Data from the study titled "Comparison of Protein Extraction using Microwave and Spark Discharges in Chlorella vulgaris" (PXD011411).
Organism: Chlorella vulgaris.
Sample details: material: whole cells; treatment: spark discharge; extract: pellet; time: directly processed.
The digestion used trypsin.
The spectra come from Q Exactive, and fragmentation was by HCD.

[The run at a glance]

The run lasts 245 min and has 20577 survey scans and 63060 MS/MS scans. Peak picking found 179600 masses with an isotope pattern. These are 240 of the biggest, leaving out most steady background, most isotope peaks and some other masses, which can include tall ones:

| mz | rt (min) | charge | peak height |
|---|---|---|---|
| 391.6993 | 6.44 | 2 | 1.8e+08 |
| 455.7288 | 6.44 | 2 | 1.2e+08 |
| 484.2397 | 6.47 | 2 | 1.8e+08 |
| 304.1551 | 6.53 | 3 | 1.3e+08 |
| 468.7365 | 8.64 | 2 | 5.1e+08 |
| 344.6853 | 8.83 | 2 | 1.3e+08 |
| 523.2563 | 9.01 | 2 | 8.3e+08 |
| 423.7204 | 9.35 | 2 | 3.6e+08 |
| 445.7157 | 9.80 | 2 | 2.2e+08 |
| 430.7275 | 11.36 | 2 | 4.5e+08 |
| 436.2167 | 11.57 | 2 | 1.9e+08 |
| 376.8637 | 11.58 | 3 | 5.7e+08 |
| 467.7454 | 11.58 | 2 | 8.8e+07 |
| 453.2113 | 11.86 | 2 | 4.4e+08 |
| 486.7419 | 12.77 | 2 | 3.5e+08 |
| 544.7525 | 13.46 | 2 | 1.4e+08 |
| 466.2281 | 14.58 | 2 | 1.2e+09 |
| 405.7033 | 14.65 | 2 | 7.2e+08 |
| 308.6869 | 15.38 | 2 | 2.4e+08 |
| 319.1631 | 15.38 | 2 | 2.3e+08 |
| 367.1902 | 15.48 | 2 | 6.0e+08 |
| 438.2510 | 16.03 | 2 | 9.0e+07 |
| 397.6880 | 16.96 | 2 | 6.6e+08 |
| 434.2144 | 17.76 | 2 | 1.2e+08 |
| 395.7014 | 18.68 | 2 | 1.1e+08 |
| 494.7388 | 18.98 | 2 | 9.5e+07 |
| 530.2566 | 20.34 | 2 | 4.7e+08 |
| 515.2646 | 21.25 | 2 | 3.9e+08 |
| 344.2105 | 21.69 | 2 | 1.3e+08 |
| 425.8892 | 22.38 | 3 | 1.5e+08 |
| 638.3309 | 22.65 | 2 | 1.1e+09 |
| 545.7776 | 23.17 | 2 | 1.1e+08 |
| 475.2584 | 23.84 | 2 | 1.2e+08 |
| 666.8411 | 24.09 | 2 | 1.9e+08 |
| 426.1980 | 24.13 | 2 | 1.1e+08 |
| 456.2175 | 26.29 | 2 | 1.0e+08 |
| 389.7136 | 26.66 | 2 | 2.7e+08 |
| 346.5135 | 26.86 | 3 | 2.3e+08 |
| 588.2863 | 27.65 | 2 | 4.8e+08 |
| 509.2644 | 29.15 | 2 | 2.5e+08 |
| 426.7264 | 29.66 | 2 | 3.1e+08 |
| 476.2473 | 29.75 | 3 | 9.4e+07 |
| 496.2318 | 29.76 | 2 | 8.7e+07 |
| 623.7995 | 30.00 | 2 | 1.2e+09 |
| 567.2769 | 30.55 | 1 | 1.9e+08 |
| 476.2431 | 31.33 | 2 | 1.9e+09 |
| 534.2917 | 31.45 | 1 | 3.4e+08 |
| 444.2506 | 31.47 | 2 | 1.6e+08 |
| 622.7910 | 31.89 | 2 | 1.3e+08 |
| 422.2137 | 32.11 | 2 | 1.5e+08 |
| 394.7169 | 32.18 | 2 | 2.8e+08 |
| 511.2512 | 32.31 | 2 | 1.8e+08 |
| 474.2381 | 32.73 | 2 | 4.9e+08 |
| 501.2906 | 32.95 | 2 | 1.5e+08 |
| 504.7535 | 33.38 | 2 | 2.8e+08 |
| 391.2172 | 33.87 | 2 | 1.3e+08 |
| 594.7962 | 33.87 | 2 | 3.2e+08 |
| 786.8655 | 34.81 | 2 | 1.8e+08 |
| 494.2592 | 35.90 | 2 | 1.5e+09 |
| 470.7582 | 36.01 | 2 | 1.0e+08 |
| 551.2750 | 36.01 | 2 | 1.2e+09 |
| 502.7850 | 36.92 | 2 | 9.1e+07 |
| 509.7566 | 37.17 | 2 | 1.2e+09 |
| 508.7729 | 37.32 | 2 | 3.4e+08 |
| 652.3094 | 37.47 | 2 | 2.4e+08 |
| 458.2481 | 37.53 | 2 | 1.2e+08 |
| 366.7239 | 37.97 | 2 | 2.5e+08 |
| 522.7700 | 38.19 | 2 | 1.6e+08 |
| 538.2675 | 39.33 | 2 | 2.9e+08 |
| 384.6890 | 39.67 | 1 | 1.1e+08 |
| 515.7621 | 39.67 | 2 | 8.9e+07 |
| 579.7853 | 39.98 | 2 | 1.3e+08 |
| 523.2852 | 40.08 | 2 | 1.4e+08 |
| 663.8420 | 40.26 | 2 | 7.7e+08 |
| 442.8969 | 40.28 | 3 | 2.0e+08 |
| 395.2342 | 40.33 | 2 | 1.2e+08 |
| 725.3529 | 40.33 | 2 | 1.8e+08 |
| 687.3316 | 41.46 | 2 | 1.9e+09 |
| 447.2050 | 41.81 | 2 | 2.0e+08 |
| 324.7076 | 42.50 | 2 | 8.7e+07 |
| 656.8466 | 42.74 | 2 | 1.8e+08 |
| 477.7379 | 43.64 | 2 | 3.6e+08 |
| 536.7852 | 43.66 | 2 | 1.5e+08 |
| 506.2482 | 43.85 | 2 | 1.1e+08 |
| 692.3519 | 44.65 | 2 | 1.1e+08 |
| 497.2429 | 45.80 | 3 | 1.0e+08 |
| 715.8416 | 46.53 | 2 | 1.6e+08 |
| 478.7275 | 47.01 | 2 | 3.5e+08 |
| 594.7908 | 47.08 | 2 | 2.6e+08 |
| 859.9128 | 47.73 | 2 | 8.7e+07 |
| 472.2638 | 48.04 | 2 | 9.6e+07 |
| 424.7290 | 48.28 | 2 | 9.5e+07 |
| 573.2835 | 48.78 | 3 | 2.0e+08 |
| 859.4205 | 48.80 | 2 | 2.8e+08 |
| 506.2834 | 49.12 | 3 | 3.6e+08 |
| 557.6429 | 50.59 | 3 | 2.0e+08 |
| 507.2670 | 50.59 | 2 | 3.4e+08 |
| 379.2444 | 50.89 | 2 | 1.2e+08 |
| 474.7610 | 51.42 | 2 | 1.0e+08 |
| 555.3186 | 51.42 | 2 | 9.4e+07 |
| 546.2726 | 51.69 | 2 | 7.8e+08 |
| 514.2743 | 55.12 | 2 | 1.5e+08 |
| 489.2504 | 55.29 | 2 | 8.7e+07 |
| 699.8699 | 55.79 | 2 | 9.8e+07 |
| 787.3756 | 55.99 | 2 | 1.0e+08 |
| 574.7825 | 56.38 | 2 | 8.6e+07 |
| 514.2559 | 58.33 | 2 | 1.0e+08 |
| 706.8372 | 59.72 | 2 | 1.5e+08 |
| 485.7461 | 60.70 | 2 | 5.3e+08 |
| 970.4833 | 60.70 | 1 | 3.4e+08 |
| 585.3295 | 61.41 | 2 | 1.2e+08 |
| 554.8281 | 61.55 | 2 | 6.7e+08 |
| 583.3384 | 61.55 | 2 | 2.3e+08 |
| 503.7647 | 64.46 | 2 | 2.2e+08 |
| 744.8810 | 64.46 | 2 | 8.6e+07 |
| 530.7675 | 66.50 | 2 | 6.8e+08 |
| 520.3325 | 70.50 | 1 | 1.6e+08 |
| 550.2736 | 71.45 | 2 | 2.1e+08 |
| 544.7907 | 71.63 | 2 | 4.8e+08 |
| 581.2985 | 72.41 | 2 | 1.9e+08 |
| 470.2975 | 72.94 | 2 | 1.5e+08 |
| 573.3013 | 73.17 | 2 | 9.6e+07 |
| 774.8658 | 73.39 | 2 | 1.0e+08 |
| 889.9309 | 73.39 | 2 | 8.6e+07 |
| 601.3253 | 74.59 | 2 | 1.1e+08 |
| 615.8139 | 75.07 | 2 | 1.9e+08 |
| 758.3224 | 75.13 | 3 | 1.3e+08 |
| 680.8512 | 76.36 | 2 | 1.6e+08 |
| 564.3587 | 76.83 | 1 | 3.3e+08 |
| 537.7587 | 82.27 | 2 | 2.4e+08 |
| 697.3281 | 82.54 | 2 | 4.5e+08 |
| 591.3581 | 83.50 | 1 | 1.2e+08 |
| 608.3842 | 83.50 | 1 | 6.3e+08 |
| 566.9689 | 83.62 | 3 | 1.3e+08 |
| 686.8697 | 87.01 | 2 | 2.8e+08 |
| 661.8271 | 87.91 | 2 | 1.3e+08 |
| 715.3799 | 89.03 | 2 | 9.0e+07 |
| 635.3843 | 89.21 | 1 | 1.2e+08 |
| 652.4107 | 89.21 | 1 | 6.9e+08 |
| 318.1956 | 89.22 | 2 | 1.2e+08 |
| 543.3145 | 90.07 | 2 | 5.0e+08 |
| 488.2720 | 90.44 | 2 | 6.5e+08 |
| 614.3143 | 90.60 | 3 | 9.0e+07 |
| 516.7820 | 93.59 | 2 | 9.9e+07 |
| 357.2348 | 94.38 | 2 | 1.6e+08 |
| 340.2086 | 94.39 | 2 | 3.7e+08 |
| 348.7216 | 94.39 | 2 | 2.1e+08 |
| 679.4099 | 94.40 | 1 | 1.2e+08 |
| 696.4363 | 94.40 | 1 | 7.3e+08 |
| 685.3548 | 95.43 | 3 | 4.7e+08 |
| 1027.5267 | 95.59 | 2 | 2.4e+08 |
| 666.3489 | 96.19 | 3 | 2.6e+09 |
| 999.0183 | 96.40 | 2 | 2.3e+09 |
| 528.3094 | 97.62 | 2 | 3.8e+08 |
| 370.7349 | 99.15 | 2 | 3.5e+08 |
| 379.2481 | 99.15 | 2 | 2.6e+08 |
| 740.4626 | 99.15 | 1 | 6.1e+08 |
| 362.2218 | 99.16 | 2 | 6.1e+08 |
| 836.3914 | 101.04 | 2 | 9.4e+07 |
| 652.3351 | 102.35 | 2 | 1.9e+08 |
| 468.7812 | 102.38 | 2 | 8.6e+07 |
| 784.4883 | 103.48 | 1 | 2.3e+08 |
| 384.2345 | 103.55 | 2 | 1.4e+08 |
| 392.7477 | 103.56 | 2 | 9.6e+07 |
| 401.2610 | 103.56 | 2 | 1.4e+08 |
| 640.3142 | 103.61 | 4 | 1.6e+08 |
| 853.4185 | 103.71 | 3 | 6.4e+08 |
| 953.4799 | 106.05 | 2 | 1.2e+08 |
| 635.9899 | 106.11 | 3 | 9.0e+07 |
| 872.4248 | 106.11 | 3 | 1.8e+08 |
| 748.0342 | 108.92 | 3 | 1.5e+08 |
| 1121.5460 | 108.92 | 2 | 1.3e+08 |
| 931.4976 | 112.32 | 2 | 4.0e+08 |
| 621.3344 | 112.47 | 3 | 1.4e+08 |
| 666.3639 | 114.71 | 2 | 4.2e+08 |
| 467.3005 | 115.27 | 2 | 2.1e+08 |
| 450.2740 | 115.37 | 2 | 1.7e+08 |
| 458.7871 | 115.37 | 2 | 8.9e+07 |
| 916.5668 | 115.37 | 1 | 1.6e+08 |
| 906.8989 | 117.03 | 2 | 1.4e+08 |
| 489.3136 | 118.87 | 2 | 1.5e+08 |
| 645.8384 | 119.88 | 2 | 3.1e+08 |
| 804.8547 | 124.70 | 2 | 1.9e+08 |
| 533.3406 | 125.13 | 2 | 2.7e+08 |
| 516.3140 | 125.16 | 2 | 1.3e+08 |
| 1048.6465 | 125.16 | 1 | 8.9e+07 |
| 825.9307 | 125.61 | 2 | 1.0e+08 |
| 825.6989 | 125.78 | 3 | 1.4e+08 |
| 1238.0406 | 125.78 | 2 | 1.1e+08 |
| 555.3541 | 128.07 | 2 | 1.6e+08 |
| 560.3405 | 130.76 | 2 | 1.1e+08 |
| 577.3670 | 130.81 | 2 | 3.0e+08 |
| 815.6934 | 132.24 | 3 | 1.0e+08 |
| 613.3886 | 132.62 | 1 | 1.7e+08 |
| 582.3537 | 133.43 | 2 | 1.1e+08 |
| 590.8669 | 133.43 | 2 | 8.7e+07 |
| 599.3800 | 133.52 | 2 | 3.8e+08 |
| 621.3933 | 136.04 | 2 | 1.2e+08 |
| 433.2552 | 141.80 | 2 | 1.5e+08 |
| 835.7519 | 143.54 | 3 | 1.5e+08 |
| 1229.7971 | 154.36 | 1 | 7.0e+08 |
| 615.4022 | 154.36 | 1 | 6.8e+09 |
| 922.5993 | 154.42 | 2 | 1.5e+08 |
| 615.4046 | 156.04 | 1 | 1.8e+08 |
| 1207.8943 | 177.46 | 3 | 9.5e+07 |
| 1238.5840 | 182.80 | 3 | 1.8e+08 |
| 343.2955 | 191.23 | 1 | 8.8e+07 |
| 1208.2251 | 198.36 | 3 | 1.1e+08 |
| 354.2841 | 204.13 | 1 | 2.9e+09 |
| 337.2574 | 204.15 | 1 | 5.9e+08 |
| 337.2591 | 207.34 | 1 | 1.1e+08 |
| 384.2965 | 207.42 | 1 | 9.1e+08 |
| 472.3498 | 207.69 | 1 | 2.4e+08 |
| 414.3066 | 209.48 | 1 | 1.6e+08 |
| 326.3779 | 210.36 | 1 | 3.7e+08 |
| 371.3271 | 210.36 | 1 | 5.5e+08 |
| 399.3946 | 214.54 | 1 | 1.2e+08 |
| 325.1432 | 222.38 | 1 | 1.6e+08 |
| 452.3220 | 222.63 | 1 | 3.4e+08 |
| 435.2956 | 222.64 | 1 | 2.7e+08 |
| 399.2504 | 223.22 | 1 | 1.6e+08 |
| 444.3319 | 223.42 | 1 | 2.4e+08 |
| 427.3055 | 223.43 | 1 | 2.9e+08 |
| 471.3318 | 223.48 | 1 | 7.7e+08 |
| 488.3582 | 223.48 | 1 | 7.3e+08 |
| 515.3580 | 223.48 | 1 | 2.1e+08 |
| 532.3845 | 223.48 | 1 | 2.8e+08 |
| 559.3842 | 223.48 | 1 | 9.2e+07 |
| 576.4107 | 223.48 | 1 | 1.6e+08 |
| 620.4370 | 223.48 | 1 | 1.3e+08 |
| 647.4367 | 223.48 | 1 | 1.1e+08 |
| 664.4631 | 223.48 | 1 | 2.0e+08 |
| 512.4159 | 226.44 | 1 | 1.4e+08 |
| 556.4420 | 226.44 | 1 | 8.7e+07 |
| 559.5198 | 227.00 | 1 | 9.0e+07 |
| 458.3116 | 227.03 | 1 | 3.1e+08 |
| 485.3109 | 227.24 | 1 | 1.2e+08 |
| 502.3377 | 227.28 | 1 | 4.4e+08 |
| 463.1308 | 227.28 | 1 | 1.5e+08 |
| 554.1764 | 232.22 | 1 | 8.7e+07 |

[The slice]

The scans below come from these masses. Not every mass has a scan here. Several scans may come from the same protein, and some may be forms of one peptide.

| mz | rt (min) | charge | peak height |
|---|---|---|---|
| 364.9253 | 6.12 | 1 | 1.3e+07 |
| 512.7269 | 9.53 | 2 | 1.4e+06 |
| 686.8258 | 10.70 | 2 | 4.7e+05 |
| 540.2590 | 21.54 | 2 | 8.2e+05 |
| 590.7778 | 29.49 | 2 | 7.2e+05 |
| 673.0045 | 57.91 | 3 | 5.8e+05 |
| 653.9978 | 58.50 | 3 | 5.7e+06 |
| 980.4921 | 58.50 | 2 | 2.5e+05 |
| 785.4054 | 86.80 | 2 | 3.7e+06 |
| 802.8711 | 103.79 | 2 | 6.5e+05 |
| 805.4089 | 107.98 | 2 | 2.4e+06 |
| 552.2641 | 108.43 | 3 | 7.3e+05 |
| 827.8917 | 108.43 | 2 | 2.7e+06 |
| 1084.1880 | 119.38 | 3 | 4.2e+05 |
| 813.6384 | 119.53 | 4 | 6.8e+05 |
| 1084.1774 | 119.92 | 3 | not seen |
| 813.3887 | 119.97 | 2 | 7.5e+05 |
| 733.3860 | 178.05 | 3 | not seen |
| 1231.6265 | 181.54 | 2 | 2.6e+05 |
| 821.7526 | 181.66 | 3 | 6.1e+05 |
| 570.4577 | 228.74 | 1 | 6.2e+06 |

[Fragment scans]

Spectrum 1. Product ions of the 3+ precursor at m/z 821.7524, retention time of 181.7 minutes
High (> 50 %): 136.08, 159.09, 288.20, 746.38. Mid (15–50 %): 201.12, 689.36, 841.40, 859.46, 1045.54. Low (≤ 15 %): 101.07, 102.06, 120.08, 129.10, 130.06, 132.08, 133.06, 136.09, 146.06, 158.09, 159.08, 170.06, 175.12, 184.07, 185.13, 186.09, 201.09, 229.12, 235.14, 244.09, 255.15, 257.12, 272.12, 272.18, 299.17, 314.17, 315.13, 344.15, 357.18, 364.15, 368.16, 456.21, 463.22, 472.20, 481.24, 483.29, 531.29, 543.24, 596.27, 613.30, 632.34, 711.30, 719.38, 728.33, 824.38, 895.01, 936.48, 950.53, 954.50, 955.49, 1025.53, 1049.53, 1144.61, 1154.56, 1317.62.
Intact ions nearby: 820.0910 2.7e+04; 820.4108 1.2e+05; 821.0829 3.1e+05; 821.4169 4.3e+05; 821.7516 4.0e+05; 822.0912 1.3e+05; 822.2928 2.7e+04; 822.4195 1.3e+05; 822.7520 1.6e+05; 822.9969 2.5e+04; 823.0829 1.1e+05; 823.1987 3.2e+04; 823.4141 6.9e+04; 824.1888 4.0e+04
Match: DLDQAGQIIAEYVWIGGTGADLR via the M+2 peak - 99%
Labelled peaks:
  175.12 y1
  288.20 y2
  531.29 y5
  632.34 y6
  689.36 y7
  746.38 y8
  859.46 y9
  1045.54 y10
  1144.61 y11
  229.12 b2
  344.15 b3
  472.20 b4
  543.24 b5
  841.40 b8
  954.50 b9
  1025.53 b10
  1154.56 b11
  158.09 y1-NH3
  711.30 b7-NH3
  824.38 b8-NH3
  936.48 b9-H2O
  201.12 a2
  159.08 int. GT
  185.13 int. IA
  186.09 int. GQ
  201.09 int. AE
  244.09 int. DQ
  257.12 int. QAG
  299.17 int. GQI
  314.17 int. IAE
  315.13 int. DQA
  357.18 int. LDQ
  364.15 int. AEY
  463.22 int. AEYV
  101.07 Q immonium
  102.06 E immonium
  136.08 Y immonium
  159.09 W immonium

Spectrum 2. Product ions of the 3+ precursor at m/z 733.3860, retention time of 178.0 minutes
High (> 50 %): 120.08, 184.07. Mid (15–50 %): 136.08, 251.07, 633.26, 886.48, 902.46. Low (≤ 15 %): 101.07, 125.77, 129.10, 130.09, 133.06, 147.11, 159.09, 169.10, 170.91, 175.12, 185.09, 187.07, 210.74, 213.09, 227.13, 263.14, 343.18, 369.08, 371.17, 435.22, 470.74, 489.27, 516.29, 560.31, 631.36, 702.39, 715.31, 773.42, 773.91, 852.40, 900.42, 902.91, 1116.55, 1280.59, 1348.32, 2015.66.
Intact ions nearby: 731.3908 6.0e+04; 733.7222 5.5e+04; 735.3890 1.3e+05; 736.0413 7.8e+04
Match: QAEADAAVLAELLEAAAASVQR via the M+1 peak - 90%
Labelled peaks:
  175.12 y1
  489.27 y4
  560.31 y5
  631.36 y6
  702.39 y7
  773.42 y8
  902.46 y9
  852.40 b9-NH3
  101.07 a1

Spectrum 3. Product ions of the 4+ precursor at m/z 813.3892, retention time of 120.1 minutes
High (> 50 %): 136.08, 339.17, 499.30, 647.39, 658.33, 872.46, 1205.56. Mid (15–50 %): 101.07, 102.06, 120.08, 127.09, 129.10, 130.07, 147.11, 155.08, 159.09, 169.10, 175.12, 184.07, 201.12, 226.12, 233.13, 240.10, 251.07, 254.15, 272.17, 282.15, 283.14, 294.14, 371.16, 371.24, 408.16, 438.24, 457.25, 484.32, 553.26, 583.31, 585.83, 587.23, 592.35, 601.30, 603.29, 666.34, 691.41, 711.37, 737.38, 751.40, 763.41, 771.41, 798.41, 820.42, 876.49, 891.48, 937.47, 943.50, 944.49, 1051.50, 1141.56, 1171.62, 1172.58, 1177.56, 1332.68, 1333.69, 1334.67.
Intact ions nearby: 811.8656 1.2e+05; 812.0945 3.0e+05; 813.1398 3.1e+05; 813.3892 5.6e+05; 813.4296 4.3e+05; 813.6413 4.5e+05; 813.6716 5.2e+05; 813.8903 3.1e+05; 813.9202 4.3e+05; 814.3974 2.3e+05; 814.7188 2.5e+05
Match: KPEDLPAWNYDGSSTGQAPGTDSEVYIVPR via the M+1 peak - 90%
Labelled peaks:
  175.12 y1
  272.17 y2
  371.24 y3
  484.32 y4
  647.39 y5
  1332.68 y12
  583.31 b5
  751.40 b7
  937.47 b8
  1051.50 b9
  658.33 y12-NH3^2
  169.10 b3-H2O^2
  226.12 int. APG
  371.16 int. PGTD
  587.23 int. PGTDSE
  101.07 Q immonium
  102.06 E immonium
  136.08 Y immonium
  159.09 W immonium
  1333.69 y12+i

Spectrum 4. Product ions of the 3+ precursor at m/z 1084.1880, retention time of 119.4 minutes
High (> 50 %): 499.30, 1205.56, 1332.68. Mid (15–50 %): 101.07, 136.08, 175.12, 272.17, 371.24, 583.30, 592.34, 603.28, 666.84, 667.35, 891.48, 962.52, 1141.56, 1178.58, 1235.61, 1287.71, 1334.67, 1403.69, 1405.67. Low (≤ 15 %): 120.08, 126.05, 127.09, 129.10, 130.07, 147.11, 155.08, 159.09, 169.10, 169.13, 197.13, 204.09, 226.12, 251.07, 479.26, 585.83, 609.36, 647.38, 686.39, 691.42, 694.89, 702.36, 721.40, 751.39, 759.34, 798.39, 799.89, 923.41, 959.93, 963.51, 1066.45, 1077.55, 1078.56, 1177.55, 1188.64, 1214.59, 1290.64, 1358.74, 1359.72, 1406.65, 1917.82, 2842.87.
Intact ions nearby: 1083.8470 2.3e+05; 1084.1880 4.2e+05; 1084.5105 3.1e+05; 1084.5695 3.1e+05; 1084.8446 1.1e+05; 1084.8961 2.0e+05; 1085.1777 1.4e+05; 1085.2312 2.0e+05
Match: KPEDLPAWNYDGSSTGQAPGTDSEVYIVPR via the M+1 peak - 90%
Labelled peaks:
  175.12 y1
  272.17 y2
  371.24 y3
  647.38 y5
  962.52 y8
  1077.55 y9
  1178.58 y10
  1235.61 y11
  1332.68 y12
  666.84 y12^2
  1403.69 y13
  702.36 y13^2
  583.30 b5
  751.39 b7
  1214.59 b10
  1917.82 b18
  169.10 b3-H2O^2
  226.12 int. APG
  101.07 Q immonium
  136.08 Y immonium
  159.09 W immonium
  667.35 y12^2+i

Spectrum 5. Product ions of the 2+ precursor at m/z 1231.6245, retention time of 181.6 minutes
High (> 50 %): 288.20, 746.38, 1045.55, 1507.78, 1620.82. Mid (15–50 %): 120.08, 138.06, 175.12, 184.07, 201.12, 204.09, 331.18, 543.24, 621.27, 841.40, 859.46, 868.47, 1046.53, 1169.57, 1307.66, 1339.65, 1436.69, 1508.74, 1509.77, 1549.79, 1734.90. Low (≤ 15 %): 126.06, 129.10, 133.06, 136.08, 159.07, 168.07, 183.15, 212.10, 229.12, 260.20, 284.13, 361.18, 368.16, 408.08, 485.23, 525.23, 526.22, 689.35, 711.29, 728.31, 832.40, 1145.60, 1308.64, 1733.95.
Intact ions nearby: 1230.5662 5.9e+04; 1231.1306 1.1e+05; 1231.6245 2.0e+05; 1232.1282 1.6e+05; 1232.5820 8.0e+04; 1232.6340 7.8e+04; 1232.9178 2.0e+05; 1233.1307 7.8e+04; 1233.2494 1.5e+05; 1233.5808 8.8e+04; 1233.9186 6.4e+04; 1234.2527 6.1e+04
Match: DLDQAGQIIAEYVWIGGTGADLR via the M+1 peak - 99%
Labelled peaks:
  175.12 y1
  288.20 y2
  689.35 y7
  746.38 y8
  859.46 y9
  1045.55 y10
  1307.66 y12
  1436.69 y13
  1507.78 y14
  1620.82 y15
  1733.95 y16
  229.12 b2
  543.24 b5
  728.31 b7
  841.40 b8
  525.23 b5-H2O
  526.22 b5-NH3
  711.29 b7-NH3
  201.12 a2
  136.08 Y immonium

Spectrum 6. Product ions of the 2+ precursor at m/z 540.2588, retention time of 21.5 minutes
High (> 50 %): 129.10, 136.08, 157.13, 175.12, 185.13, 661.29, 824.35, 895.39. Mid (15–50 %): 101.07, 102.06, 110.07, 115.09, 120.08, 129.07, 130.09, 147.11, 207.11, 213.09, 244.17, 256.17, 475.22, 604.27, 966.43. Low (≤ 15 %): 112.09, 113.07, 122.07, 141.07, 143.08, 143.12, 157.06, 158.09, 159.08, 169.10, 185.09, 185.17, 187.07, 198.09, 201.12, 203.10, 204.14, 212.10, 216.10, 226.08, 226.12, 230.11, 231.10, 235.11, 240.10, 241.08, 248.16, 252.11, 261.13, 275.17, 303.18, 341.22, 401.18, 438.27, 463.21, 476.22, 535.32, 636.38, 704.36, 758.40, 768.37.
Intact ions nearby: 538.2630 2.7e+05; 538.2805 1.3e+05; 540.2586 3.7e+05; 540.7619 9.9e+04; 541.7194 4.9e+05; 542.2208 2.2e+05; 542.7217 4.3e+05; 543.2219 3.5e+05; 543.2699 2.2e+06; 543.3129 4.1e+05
Match: IAAYGEGNER - 99%
Labelled peaks:
  175.12 y1
  475.22 y4
  604.27 y5
  661.29 y6
  824.35 y7
  895.39 y8
  966.43 y9
  185.13 b2
  256.17 b3
  158.09 y1-NH3
  401.18 y3-NH3
  157.13 a2
  115.09 int. AA-CO
  143.08 int. AA
  159.08 int. GE-CO
  187.07 int. GE
  207.11 int. AY-CO
  235.11 int. AY
  102.06 E immonium
  112.09 R-NH3 immonium
  136.08 Y immonium

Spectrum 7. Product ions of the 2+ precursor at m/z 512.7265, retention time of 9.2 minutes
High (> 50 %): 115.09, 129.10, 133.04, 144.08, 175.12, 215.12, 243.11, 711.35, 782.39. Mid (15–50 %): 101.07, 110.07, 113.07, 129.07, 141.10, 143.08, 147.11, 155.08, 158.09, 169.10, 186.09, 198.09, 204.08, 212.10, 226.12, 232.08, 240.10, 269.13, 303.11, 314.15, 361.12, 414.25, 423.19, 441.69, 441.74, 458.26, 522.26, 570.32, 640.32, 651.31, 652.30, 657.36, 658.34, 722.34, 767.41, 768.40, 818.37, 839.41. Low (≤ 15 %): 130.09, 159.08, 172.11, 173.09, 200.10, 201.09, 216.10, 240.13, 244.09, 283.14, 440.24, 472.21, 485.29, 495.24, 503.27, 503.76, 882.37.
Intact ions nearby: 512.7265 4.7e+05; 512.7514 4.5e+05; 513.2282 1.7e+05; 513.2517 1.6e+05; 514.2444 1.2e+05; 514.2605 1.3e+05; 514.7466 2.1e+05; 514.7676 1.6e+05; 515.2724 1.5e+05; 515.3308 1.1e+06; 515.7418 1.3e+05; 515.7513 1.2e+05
Match: AAC(+57.02)AEVM(+15.99)EK - 99%
Labelled peaks:
  147.11 y1
  423.19 y3
  522.26 y4
  651.31 y5
  722.34 y6
  882.37 y7
  441.69 y7^2
  143.08 b2
  303.11 b3
  129.10 y1-H2O
  130.09 y1-NH3
  458.26 y4-CH4SO
  658.34 y6-CH4SO
  818.37 y7-CH4SO
  115.09 a2
  361.12 int. C(+57.02)AE
  133.04 C(cam) immonium

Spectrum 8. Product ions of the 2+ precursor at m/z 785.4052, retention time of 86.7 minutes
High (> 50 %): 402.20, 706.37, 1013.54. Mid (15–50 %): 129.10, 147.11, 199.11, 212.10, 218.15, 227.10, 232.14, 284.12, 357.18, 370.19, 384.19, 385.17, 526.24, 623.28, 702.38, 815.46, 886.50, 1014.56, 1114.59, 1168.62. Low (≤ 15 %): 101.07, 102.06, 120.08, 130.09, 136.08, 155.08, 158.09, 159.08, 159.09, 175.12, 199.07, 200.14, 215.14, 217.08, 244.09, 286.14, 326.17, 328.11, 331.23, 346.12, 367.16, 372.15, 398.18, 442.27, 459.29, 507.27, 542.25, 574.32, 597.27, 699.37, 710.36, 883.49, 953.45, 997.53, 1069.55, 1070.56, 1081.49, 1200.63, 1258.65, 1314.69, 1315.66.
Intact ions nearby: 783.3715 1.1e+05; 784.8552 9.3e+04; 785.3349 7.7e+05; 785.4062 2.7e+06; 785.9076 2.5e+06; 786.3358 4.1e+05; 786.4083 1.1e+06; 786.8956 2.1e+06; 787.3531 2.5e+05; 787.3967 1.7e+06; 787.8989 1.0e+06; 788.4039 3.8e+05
Match: ASPGGWQAIQDQIAK - 99%
Labelled peaks:
  147.11 y1
  218.15 y2
  331.23 y3
  459.29 y4
  574.32 y5
  702.38 y6
  815.46 y7
  886.50 y8
  1014.56 y9
  1200.63 y10
  1314.69 y12
  706.37 y13^2
  159.08 b2
  129.10 y1-H2O
  130.09 y1-NH3
  200.14 y2-H2O
  442.27 y4-NH3
  997.53 y9-NH3
  212.10 int. PGG
  357.18 int. IQD
  372.15 int. QDQ
  398.18 int. PGGW
  526.24 int. PGGWQ
  597.27 int. PGGWQA
  101.07 Q immonium
  159.09 W immonium

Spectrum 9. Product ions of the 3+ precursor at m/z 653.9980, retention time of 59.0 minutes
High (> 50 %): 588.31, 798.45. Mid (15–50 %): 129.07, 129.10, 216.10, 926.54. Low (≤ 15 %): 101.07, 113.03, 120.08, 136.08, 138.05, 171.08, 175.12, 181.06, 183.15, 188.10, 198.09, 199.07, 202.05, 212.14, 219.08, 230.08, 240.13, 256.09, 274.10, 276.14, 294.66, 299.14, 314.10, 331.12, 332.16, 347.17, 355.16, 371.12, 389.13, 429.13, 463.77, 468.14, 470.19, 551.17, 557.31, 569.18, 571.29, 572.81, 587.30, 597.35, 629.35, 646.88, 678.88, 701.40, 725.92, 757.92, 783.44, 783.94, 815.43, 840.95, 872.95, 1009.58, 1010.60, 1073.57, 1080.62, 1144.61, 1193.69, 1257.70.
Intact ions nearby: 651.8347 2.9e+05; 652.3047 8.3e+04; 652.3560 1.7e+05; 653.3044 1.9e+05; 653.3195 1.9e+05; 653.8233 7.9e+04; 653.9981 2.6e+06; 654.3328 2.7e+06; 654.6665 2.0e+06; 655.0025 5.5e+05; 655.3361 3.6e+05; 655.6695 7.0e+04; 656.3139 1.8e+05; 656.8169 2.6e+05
Match: TNDDGTVLAM(+15.99)KPIPTNTR - 99%
Labelled peaks:
  175.12 y1
  588.31 y5
  294.66 y5^2
  701.40 y6
  798.45 y7
  926.54 y8
  463.77 y8^2
  1073.57 y9
  1144.61 y10
  572.81 y10^2
  1257.70 y11
  629.35 y11^2
  678.88 y12^2
  757.92 y14^2
  815.43 y15^2
  872.95 y16^2
  216.10 b2
  331.12 b3
  571.29 y5-NH3
  1009.58 y9-CH4SO
  1193.69 y11-CH4SO
  597.35 y11-CH4SO^2
  646.88 y12-CH4SO^2
  725.92 y14-CH4SO^2
  783.44 y15-CH4SO^2
  840.95 y16-CH4SO^2
  198.09 b2-H2O
  199.07 b2-NH3
  314.10 b3-NH3
  429.13 b4-NH3
  188.10 a2
  219.08 int. AM(+15.99)
  230.08 int. ND
  256.09 int. DGT-H2O
  274.10 int. DGT
  276.14 int. M(+15.99)K
  332.16 int. LAM(+15.99)
  347.17 int. AM(+15.99)K
  389.13 int. DDGT
  783.94 y15-CH4SO^2+i

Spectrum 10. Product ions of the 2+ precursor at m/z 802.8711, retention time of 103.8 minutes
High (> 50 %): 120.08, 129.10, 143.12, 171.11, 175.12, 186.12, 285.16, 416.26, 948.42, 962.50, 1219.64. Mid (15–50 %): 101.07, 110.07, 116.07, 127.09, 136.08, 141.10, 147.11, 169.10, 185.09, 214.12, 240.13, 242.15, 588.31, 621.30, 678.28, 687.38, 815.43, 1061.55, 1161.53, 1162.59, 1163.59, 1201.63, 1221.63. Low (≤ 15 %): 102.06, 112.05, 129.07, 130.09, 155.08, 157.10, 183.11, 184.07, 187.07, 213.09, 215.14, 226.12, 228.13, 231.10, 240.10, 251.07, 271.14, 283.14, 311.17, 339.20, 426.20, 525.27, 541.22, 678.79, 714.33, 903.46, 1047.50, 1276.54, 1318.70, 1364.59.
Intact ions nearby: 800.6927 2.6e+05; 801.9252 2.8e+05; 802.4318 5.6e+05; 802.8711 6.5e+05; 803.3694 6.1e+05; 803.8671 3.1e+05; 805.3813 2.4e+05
Match: LGASDNVFSNFYDR - 98%
Labelled peaks:
  175.12 y1
  948.42 y7
  1161.53 y9
  171.11 b2
  242.15 b3
  311.17 b4-H2O
  426.20 b5-H2O
  541.22 b6-NH3
  143.12 a2
  120.08 F immonium
  136.08 Y immonium
Further peaks fit a co-eluting peptide: AVNVGTVFQVGDGIAR (2+, m/z 801.93): b3 285.16, y4 416.26, y6 588.31, y7 687.38, y8 815.43, y9 962.50, y12 1219.64

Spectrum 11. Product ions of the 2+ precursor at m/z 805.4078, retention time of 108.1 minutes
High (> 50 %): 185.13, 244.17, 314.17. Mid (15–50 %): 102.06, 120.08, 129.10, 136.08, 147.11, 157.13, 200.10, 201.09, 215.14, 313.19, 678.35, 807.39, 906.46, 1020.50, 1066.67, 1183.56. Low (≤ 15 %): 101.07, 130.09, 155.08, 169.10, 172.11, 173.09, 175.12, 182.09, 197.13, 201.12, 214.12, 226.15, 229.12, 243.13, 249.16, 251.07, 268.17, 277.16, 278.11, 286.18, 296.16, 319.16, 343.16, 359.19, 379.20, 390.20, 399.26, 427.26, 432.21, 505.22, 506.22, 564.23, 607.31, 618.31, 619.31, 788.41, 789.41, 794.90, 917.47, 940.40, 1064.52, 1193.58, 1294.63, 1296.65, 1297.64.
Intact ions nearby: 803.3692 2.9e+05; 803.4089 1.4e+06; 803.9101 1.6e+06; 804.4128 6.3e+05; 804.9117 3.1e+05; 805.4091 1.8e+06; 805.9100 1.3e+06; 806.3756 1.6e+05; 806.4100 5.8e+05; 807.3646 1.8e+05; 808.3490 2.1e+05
Match: LAELYNVEATFDPK - 99%
Labelled peaks:
  147.11 y1
  244.17 y2
  359.19 y3
  607.31 y5
  678.35 y6
  807.39 y7
  906.46 y8
  1020.50 y9
  1183.56 y10
  1296.65 y11
  185.13 b2
  314.17 b3
  427.26 b4
  129.10 y1-H2O
  130.09 y1-NH3
  226.15 y2-H2O
  296.16 b3-H2O
  157.13 a2
  286.18 a3
  399.26 a4
  155.08 int. AT-H2O
  173.09 int. AT
  201.09 int. AE
  201.12 int. VE-CO
  214.12 int. NV
  215.14 int. EL-CO
  229.12 int. VE
  243.13 int. EL
  249.16 int. LY-CO
  277.16 int. LY
  278.11 int. YN
  343.16 int. NVE
  102.06 E immonium
  120.08 F immonium
  136.08 Y immonium

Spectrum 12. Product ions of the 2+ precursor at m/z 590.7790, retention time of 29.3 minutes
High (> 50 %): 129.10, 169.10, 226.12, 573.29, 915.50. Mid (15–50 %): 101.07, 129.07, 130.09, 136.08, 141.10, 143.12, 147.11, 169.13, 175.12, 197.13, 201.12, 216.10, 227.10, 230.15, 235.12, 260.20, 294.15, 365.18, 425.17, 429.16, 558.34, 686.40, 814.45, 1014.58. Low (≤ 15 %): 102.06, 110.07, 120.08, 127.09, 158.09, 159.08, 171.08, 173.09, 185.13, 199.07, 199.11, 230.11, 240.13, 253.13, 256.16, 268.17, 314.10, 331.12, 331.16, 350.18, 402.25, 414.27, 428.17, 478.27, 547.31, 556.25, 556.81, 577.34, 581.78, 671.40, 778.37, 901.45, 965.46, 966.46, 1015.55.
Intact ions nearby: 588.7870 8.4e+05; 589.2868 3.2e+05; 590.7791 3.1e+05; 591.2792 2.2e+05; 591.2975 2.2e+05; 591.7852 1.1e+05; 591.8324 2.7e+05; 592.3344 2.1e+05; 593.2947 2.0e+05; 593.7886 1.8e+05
Against scan 9, this peptide measures about 779.43 Da lighter. The peaks in common include that scan's b2 and b3. Moved by the same mass: scan 9's y8 to 147.11 (y1 here), y9 to 294.15 (y2 here), y10 to 365.18 (y3 here), y11 to 478.27 (y4 here).
Match: TNDDGTVLAM(+15.99)K - 90%
Labelled peaks:
  147.11 y1
  294.15 y2
  365.18 y3
  478.27 y4
  577.34 y5
  965.46 y9
  216.10 b2
  331.12 b3
  129.10 y1-H2O
  130.09 y1-NH3
  230.15 y2-CH4SO
  414.27 y4-CH4SO
  671.40 y7-CH4SO
  199.07 b2-NH3
  314.10 b3-NH3
  581.78 precursor-H2O^2
  966.46 y9+i

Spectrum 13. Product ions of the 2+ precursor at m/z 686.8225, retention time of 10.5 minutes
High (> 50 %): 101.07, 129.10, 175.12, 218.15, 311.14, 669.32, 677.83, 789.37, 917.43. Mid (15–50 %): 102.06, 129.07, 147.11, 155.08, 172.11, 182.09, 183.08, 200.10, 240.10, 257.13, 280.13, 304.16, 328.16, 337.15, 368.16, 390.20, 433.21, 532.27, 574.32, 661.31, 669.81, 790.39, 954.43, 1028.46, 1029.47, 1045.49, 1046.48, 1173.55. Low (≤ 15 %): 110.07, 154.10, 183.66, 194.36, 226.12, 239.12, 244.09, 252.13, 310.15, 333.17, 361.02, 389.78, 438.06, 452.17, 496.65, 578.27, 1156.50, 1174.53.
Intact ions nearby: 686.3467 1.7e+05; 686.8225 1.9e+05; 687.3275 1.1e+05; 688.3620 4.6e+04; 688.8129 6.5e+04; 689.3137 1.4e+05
Match: QAQQQQEVEER - 90%
Labelled peaks:
  175.12 y1
  304.16 y2
  433.21 y3
  532.27 y4
  661.31 y5
  789.37 y6
  917.43 y7
  1045.49 y8
  1173.55 y9
  200.10 b2
  328.16 b3
  1028.46 y8-NH3
  578.27 y9-H2O^2
  182.09 b2-H2O
  183.08 b2-NH3
  310.15 b3-H2O
  311.14 b3-NH3
  101.07 a1
  172.11 a2
  677.83 precursor-H2O^2
  257.13 int. QQ
  102.06 E immonium

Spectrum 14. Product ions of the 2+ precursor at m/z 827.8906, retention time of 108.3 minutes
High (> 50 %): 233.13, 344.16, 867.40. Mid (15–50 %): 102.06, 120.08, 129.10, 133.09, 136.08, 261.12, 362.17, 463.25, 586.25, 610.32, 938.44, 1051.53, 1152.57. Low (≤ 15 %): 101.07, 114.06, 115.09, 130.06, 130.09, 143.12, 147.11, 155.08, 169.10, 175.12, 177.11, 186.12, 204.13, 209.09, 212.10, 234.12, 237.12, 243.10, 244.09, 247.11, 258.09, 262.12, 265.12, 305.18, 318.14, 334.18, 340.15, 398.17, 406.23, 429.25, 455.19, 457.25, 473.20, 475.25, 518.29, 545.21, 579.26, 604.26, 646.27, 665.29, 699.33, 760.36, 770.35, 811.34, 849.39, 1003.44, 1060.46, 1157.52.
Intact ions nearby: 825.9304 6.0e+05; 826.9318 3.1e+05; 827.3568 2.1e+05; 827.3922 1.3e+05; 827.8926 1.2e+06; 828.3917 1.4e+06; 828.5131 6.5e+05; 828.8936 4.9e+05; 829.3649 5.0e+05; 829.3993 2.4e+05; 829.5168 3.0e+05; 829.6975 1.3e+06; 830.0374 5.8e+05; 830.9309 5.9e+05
Match: (+42.01)-AEPYTLAPC(+57.02)FGTTGK - 99%
Labelled peaks:
  147.11 y1
  204.13 y2
  305.18 y3
  406.23 y4
  463.25 y5
  610.32 y6
  770.35 y7
  867.40 y8
  938.44 y9
  1051.53 y10
  1152.57 y11
  114.06 b1
  243.10 b2
  340.15 b3
  604.26 b5
  129.10 y1-H2O
  130.09 y1-NH3
  186.12 y2-H2O
  849.39 y8-H2O
  586.25 b5-H2O
  699.33 b6-H2O
  169.10 int. AP
  233.13 int. PY-CO
  237.12 int. YT-CO
  247.11 int. YT-H2O
  258.09 int. PC(+57.02)
  261.12 int. PY
  265.12 int. YT
  344.16 int. PYT-H2O
  362.17 int. PYT
  475.25 int. PYTL
  102.06 E immonium
  120.08 F immonium
  136.08 Y immonium

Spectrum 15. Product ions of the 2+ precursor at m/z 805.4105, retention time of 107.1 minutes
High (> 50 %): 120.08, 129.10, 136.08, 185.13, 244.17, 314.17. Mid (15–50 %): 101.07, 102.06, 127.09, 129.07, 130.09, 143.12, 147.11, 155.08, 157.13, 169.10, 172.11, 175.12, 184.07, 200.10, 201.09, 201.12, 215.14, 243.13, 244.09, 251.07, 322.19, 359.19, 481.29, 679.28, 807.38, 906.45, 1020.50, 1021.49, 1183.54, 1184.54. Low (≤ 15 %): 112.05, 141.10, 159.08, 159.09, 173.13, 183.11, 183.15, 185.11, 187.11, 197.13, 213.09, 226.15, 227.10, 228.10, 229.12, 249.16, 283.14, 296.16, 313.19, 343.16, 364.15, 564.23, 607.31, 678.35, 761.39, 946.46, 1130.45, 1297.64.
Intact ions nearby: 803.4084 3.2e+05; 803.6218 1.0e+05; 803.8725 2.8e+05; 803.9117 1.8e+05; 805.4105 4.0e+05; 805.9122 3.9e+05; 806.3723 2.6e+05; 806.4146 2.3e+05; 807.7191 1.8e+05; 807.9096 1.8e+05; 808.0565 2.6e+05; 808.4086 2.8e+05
The same precursor as scan 11. The peaks in common include that scan's y1, y2, y3, y5, y6, y7, y8 and y9.
Match: LAELYNVEATFDPK - 99%
Labelled peaks:
  147.11 y1
  244.17 y2
  359.19 y3
  607.31 y5
  678.35 y6
  807.38 y7
  906.45 y8
  1020.50 y9
  185.13 b2
  314.17 b3
  129.10 y1-H2O
  130.09 y1-NH3
  226.15 y2-H2O
  296.16 b3-H2O
  157.13 a2
  201.09 int. AE
  201.12 int. VE-CO
  213.09 int. DP
  215.14 int. EL-CO
  229.12 int. VE
  243.13 int. EL
  343.16 int. NVE
  364.15 int. TFD
  102.06 E immonium
  120.08 F immonium
  136.08 Y immonium

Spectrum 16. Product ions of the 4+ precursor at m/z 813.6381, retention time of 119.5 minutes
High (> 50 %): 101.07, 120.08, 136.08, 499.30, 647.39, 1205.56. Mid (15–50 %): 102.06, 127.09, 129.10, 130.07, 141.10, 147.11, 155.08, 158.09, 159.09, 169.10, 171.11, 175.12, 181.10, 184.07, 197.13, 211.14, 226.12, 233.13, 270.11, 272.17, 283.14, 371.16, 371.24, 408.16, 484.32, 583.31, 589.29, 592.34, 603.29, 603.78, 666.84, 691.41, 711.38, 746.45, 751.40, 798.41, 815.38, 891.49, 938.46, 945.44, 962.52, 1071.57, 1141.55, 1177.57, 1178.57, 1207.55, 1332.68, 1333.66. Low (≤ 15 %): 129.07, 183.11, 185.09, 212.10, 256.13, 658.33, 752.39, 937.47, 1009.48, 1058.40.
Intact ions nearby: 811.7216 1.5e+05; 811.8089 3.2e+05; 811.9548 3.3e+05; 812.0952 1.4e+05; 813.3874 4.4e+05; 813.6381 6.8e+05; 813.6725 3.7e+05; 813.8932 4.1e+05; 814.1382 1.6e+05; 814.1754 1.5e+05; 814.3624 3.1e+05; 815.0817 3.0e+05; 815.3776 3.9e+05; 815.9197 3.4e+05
Match: KPEDLPAWNYDGSSTGQAPGTDSEVYIVPR via the M+2 peak - 70% / KPEDLPAWN(+0.98)YDGSSTGQAPGTDSEVYIVPR via the M+1 peak - 15%
Labelled peaks for the first candidate:
  175.12 y1
  272.17 y2
  371.24 y3
  484.32 y4
  647.39 y5
  746.45 y6
  962.52 y8
  1332.68 y12
  666.84 y12^2
  583.31 b5
  751.40 b7
  937.47 b8
  158.09 y1-NH3
  658.33 y12-NH3^2
  1009.48 y20-H2O^2
  169.10 b3-H2O^2
  226.12 int. APG
  256.13 int. PGT
  371.16 int. PGTD
  101.07 Q immonium
  102.06 E immonium
  136.08 Y immonium
  159.09 W immonium

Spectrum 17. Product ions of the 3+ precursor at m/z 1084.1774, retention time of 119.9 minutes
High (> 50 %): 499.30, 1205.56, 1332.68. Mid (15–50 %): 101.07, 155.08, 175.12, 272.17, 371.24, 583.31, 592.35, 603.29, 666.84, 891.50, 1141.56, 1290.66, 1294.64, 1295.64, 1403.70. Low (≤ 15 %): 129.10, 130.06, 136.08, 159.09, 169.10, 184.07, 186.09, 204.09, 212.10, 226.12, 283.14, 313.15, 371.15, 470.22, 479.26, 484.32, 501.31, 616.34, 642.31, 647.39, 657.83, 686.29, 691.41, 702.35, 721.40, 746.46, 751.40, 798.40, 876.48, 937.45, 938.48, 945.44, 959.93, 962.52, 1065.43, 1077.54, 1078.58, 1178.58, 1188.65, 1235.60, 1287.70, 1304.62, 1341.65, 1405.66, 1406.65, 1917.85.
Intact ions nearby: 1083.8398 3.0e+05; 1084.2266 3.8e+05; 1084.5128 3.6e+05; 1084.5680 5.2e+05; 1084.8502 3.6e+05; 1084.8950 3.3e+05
Match: KPEDLPAWN(+0.98)YDGSSTGQAPGTDSEVYIVPR - 70% / KPEDLPAWNYDGSSTGQ(+0.98)APGTDSEVYIVPR - 10% / KPEDLPAWNYDGSSTGQAPGTDSEVYIVPR via the M+1 peak - 10%
Labelled peaks for the first candidate:
  175.12 y1
  272.17 y2
  371.24 y3
  484.32 y4
  647.39 y5
  746.46 y6
  962.52 y8
  1077.54 y9
  1332.68 y12
  666.84 y12^2
  1403.70 y13
  702.35 y13^2
  470.22 b4
  583.31 b5
  751.40 b7
  959.93 b18^2
  657.83 y12-H2O^2
  169.10 b3-H2O^2
  226.12 int. APG
  371.15 int. PGTD
  101.07 Q immonium
  136.08 Y immonium
  159.09 W immonium

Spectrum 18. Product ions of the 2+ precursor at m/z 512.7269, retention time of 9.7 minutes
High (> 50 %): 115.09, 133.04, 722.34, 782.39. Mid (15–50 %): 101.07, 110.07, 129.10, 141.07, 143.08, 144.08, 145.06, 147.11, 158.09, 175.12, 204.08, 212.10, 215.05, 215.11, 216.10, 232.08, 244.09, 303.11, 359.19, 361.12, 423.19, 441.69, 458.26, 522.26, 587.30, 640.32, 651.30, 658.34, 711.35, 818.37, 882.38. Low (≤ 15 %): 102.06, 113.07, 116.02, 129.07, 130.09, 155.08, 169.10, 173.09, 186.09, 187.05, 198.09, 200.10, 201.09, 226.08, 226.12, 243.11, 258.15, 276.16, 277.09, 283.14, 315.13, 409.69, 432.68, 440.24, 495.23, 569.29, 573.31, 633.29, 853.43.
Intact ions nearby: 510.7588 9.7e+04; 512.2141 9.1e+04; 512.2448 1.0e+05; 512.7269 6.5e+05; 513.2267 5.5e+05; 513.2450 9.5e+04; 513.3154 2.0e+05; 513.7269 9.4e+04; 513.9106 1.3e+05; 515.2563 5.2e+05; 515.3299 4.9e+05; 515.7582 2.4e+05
Same precursor as scan 7. Recurring here: that scan's b3, y1, y3, y4, y5, y6, y7 and y7^2.
Match: AAC(+57.02)AEVM(+15.99)EK - 99%
Labelled peaks:
  147.11 y1
  276.16 y2
  423.19 y3
  522.26 y4
  651.30 y5
  722.34 y6
  882.38 y7
  441.69 y7^2
  143.08 b2
  303.11 b3
  129.10 y1-H2O
  130.09 y1-NH3
  258.15 y2-H2O
  359.19 y3-CH4SO
  458.26 y4-CH4SO
  587.30 y5-CH4SO
  633.29 y5-H2O
  658.34 y6-CH4SO
  818.37 y7-CH4SO
  409.69 y7-CH4SO^2
  432.68 y7-H2O^2
  115.09 a2
  361.12 int. C(+57.02)AE
  102.06 E immonium
  133.04 C(cam) immonium

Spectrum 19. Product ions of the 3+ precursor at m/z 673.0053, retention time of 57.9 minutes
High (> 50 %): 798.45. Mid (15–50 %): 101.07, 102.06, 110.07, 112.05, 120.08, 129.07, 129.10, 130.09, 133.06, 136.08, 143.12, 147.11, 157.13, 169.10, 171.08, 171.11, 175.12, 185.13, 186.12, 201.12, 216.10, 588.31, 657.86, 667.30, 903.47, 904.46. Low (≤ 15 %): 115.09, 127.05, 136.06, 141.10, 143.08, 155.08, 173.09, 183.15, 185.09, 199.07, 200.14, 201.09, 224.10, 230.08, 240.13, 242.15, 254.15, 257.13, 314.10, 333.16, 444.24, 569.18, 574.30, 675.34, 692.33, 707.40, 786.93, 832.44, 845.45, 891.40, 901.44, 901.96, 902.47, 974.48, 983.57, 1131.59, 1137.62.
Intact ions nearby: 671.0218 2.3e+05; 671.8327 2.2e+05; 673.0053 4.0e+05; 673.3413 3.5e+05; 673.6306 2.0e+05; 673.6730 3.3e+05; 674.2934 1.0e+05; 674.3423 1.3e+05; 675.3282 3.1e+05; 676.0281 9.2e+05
Match: TNDDGTVLAM(+15.99)K(+57.02)PIPTNTR - 40%
Labelled peaks:
  175.12 y1
  588.31 y5
  798.45 y7
  983.57 y8
  657.86 y11^2
  707.40 y12^2
  216.10 b2
  199.07 b2-NH3
  314.10 b3-NH3

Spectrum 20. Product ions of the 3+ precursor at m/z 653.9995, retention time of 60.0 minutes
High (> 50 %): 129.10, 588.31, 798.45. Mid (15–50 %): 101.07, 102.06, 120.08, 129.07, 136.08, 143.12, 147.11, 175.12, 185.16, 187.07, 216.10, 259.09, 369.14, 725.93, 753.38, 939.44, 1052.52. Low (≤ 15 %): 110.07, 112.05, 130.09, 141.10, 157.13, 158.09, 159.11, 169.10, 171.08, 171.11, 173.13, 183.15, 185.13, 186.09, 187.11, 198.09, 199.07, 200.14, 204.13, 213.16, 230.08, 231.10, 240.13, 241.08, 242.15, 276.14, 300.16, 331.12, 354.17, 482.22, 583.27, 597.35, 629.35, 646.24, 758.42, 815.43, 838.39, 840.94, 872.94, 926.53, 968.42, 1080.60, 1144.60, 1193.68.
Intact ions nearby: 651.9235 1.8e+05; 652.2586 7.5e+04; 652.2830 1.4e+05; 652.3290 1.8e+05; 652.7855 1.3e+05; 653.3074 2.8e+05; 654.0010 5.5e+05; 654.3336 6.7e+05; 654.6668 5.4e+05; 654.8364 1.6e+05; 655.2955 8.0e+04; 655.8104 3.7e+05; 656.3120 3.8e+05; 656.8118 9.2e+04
Same precursor as scan 9. Recurring here: scan 9's y1, y5, y7, y8, y10, y11^2, y15^2 and y16^2.
Match: TNDDGTVLAM(+15.99)KPIPTNTR - 90%
Labelled peaks:
  175.12 y1
  588.31 y5
  798.45 y7
  926.53 y8
  1144.60 y10
  629.35 y11^2
  815.43 y15^2
  872.94 y16^2
  216.10 b2
  331.12 b3
  158.09 y1-NH3
  597.35 y11-CH4SO^2
  840.94 y16-CH4SO^2
  198.09 b2-H2O
  199.07 b2-NH3

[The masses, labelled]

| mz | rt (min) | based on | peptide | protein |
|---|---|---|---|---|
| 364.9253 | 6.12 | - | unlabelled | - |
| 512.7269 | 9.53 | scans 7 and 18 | AAC(+57.02)AEVM(+15.99)EK | Glutamine synthetase (A0A9D4Z125) |
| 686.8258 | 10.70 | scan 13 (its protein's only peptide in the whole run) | QAQQQQEVEER | Mitofilin (A0A9D4YSS4) (rests on one peptide) |
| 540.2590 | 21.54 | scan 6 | IAAYGEGNER | Glutamine synthetase (A0A9D4Z125) |
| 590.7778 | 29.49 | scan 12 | TNDDGTVLAM(+15.99)K | Glutamine synthetase (A0A9D4Z125) |
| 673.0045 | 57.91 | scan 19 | TNDDGTVLAM(+15.99)K(+57.02)PIPTNTR (only a guess) | Glutamine synthetase (A0A9D4Z125), if the peptide is right |
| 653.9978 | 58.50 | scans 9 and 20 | TNDDGTVLAM(+15.99)KPIPTNTR | Glutamine synthetase (A0A9D4Z125) |
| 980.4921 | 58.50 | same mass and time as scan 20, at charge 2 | TNDDGTVLAM(+15.99)KPIPTNTR | Glutamine synthetase (A0A9D4Z125) |
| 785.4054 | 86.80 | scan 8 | ASPGGWQAIQDQIAK | Glutamine synthetase (A0A9D4Z125) |
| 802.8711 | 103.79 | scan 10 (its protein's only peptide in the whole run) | LGASDNVFSNFYDR | Splicing factor 3A subunit 3 (A0A9D4TRX4) (rests on one peptide) |
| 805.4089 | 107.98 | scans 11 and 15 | LAELYNVEATFDPK | Glutamine synthetase (A0A9D4Z125) |
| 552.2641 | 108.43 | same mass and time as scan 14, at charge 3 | (+42.01)-AEPYTLAPC(+57.02)FGTTGK | Glutamine synthetase (A0A9D4Z125) |
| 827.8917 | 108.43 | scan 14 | (+42.01)-AEPYTLAPC(+57.02)FGTTGK | Glutamine synthetase (A0A9D4Z125) |
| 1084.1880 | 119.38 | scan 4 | KPEDLPAWNYDGSSTGQAPGTDSEVYIVPR via the M+1 peak | Glutamine synthetase (A0A9D4Z125) |
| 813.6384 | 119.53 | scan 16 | KPEDLPAWNYDGSSTGQAPGTDSEVYIVPR via the M+2 peak (uncertain) | Glutamine synthetase (A0A9D4Z125) |
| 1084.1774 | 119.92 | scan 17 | KPEDLPAWN(+0.98)YDGSSTGQAPGTDSEVYIVPR (uncertain) | Glutamine synthetase (A0A9D4Z125) |
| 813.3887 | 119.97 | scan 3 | KPEDLPAWNYDGSSTGQAPGTDSEVYIVPR via the M+1 peak | Glutamine synthetase (A0A9D4Z125) |
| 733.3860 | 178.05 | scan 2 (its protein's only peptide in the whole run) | QAEADAAVLAELLEAAAASVQR via the M+1 peak | Mitofilin (A0A9D4YSS4) (rests on one peptide) |
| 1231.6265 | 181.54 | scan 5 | DLDQAGQIIAEYVWIGGTGADLR via the M+1 peak | Glutamine synthetase (A0A9D4Z125) |
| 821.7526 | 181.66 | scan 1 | DLDQAGQIIAEYVWIGGTGADLR via the M+2 peak | Glutamine synthetase (A0A9D4Z125) |
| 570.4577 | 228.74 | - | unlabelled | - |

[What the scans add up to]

- Scans 1, 3, 4, 5, 6, 7, 8, 9, 11, 12, 14, 15, 16, 17, 18 and 20: 9 peptides of Glutamine synthetase (D9Q98_006141, A0A9D4Z125). These scans cover residues 2-16, 32-54, 66-95, 120-146, 252-265, 287-301 and 310-319 of its 383 residues. Scan 19 may belong here too.
- Scans 2 and 13: 2 peptides of Mitofilin (D9Q98_009566, A0A9D4YSS4). These scans cover residues 355-365 and 509-530 of its 812 residues.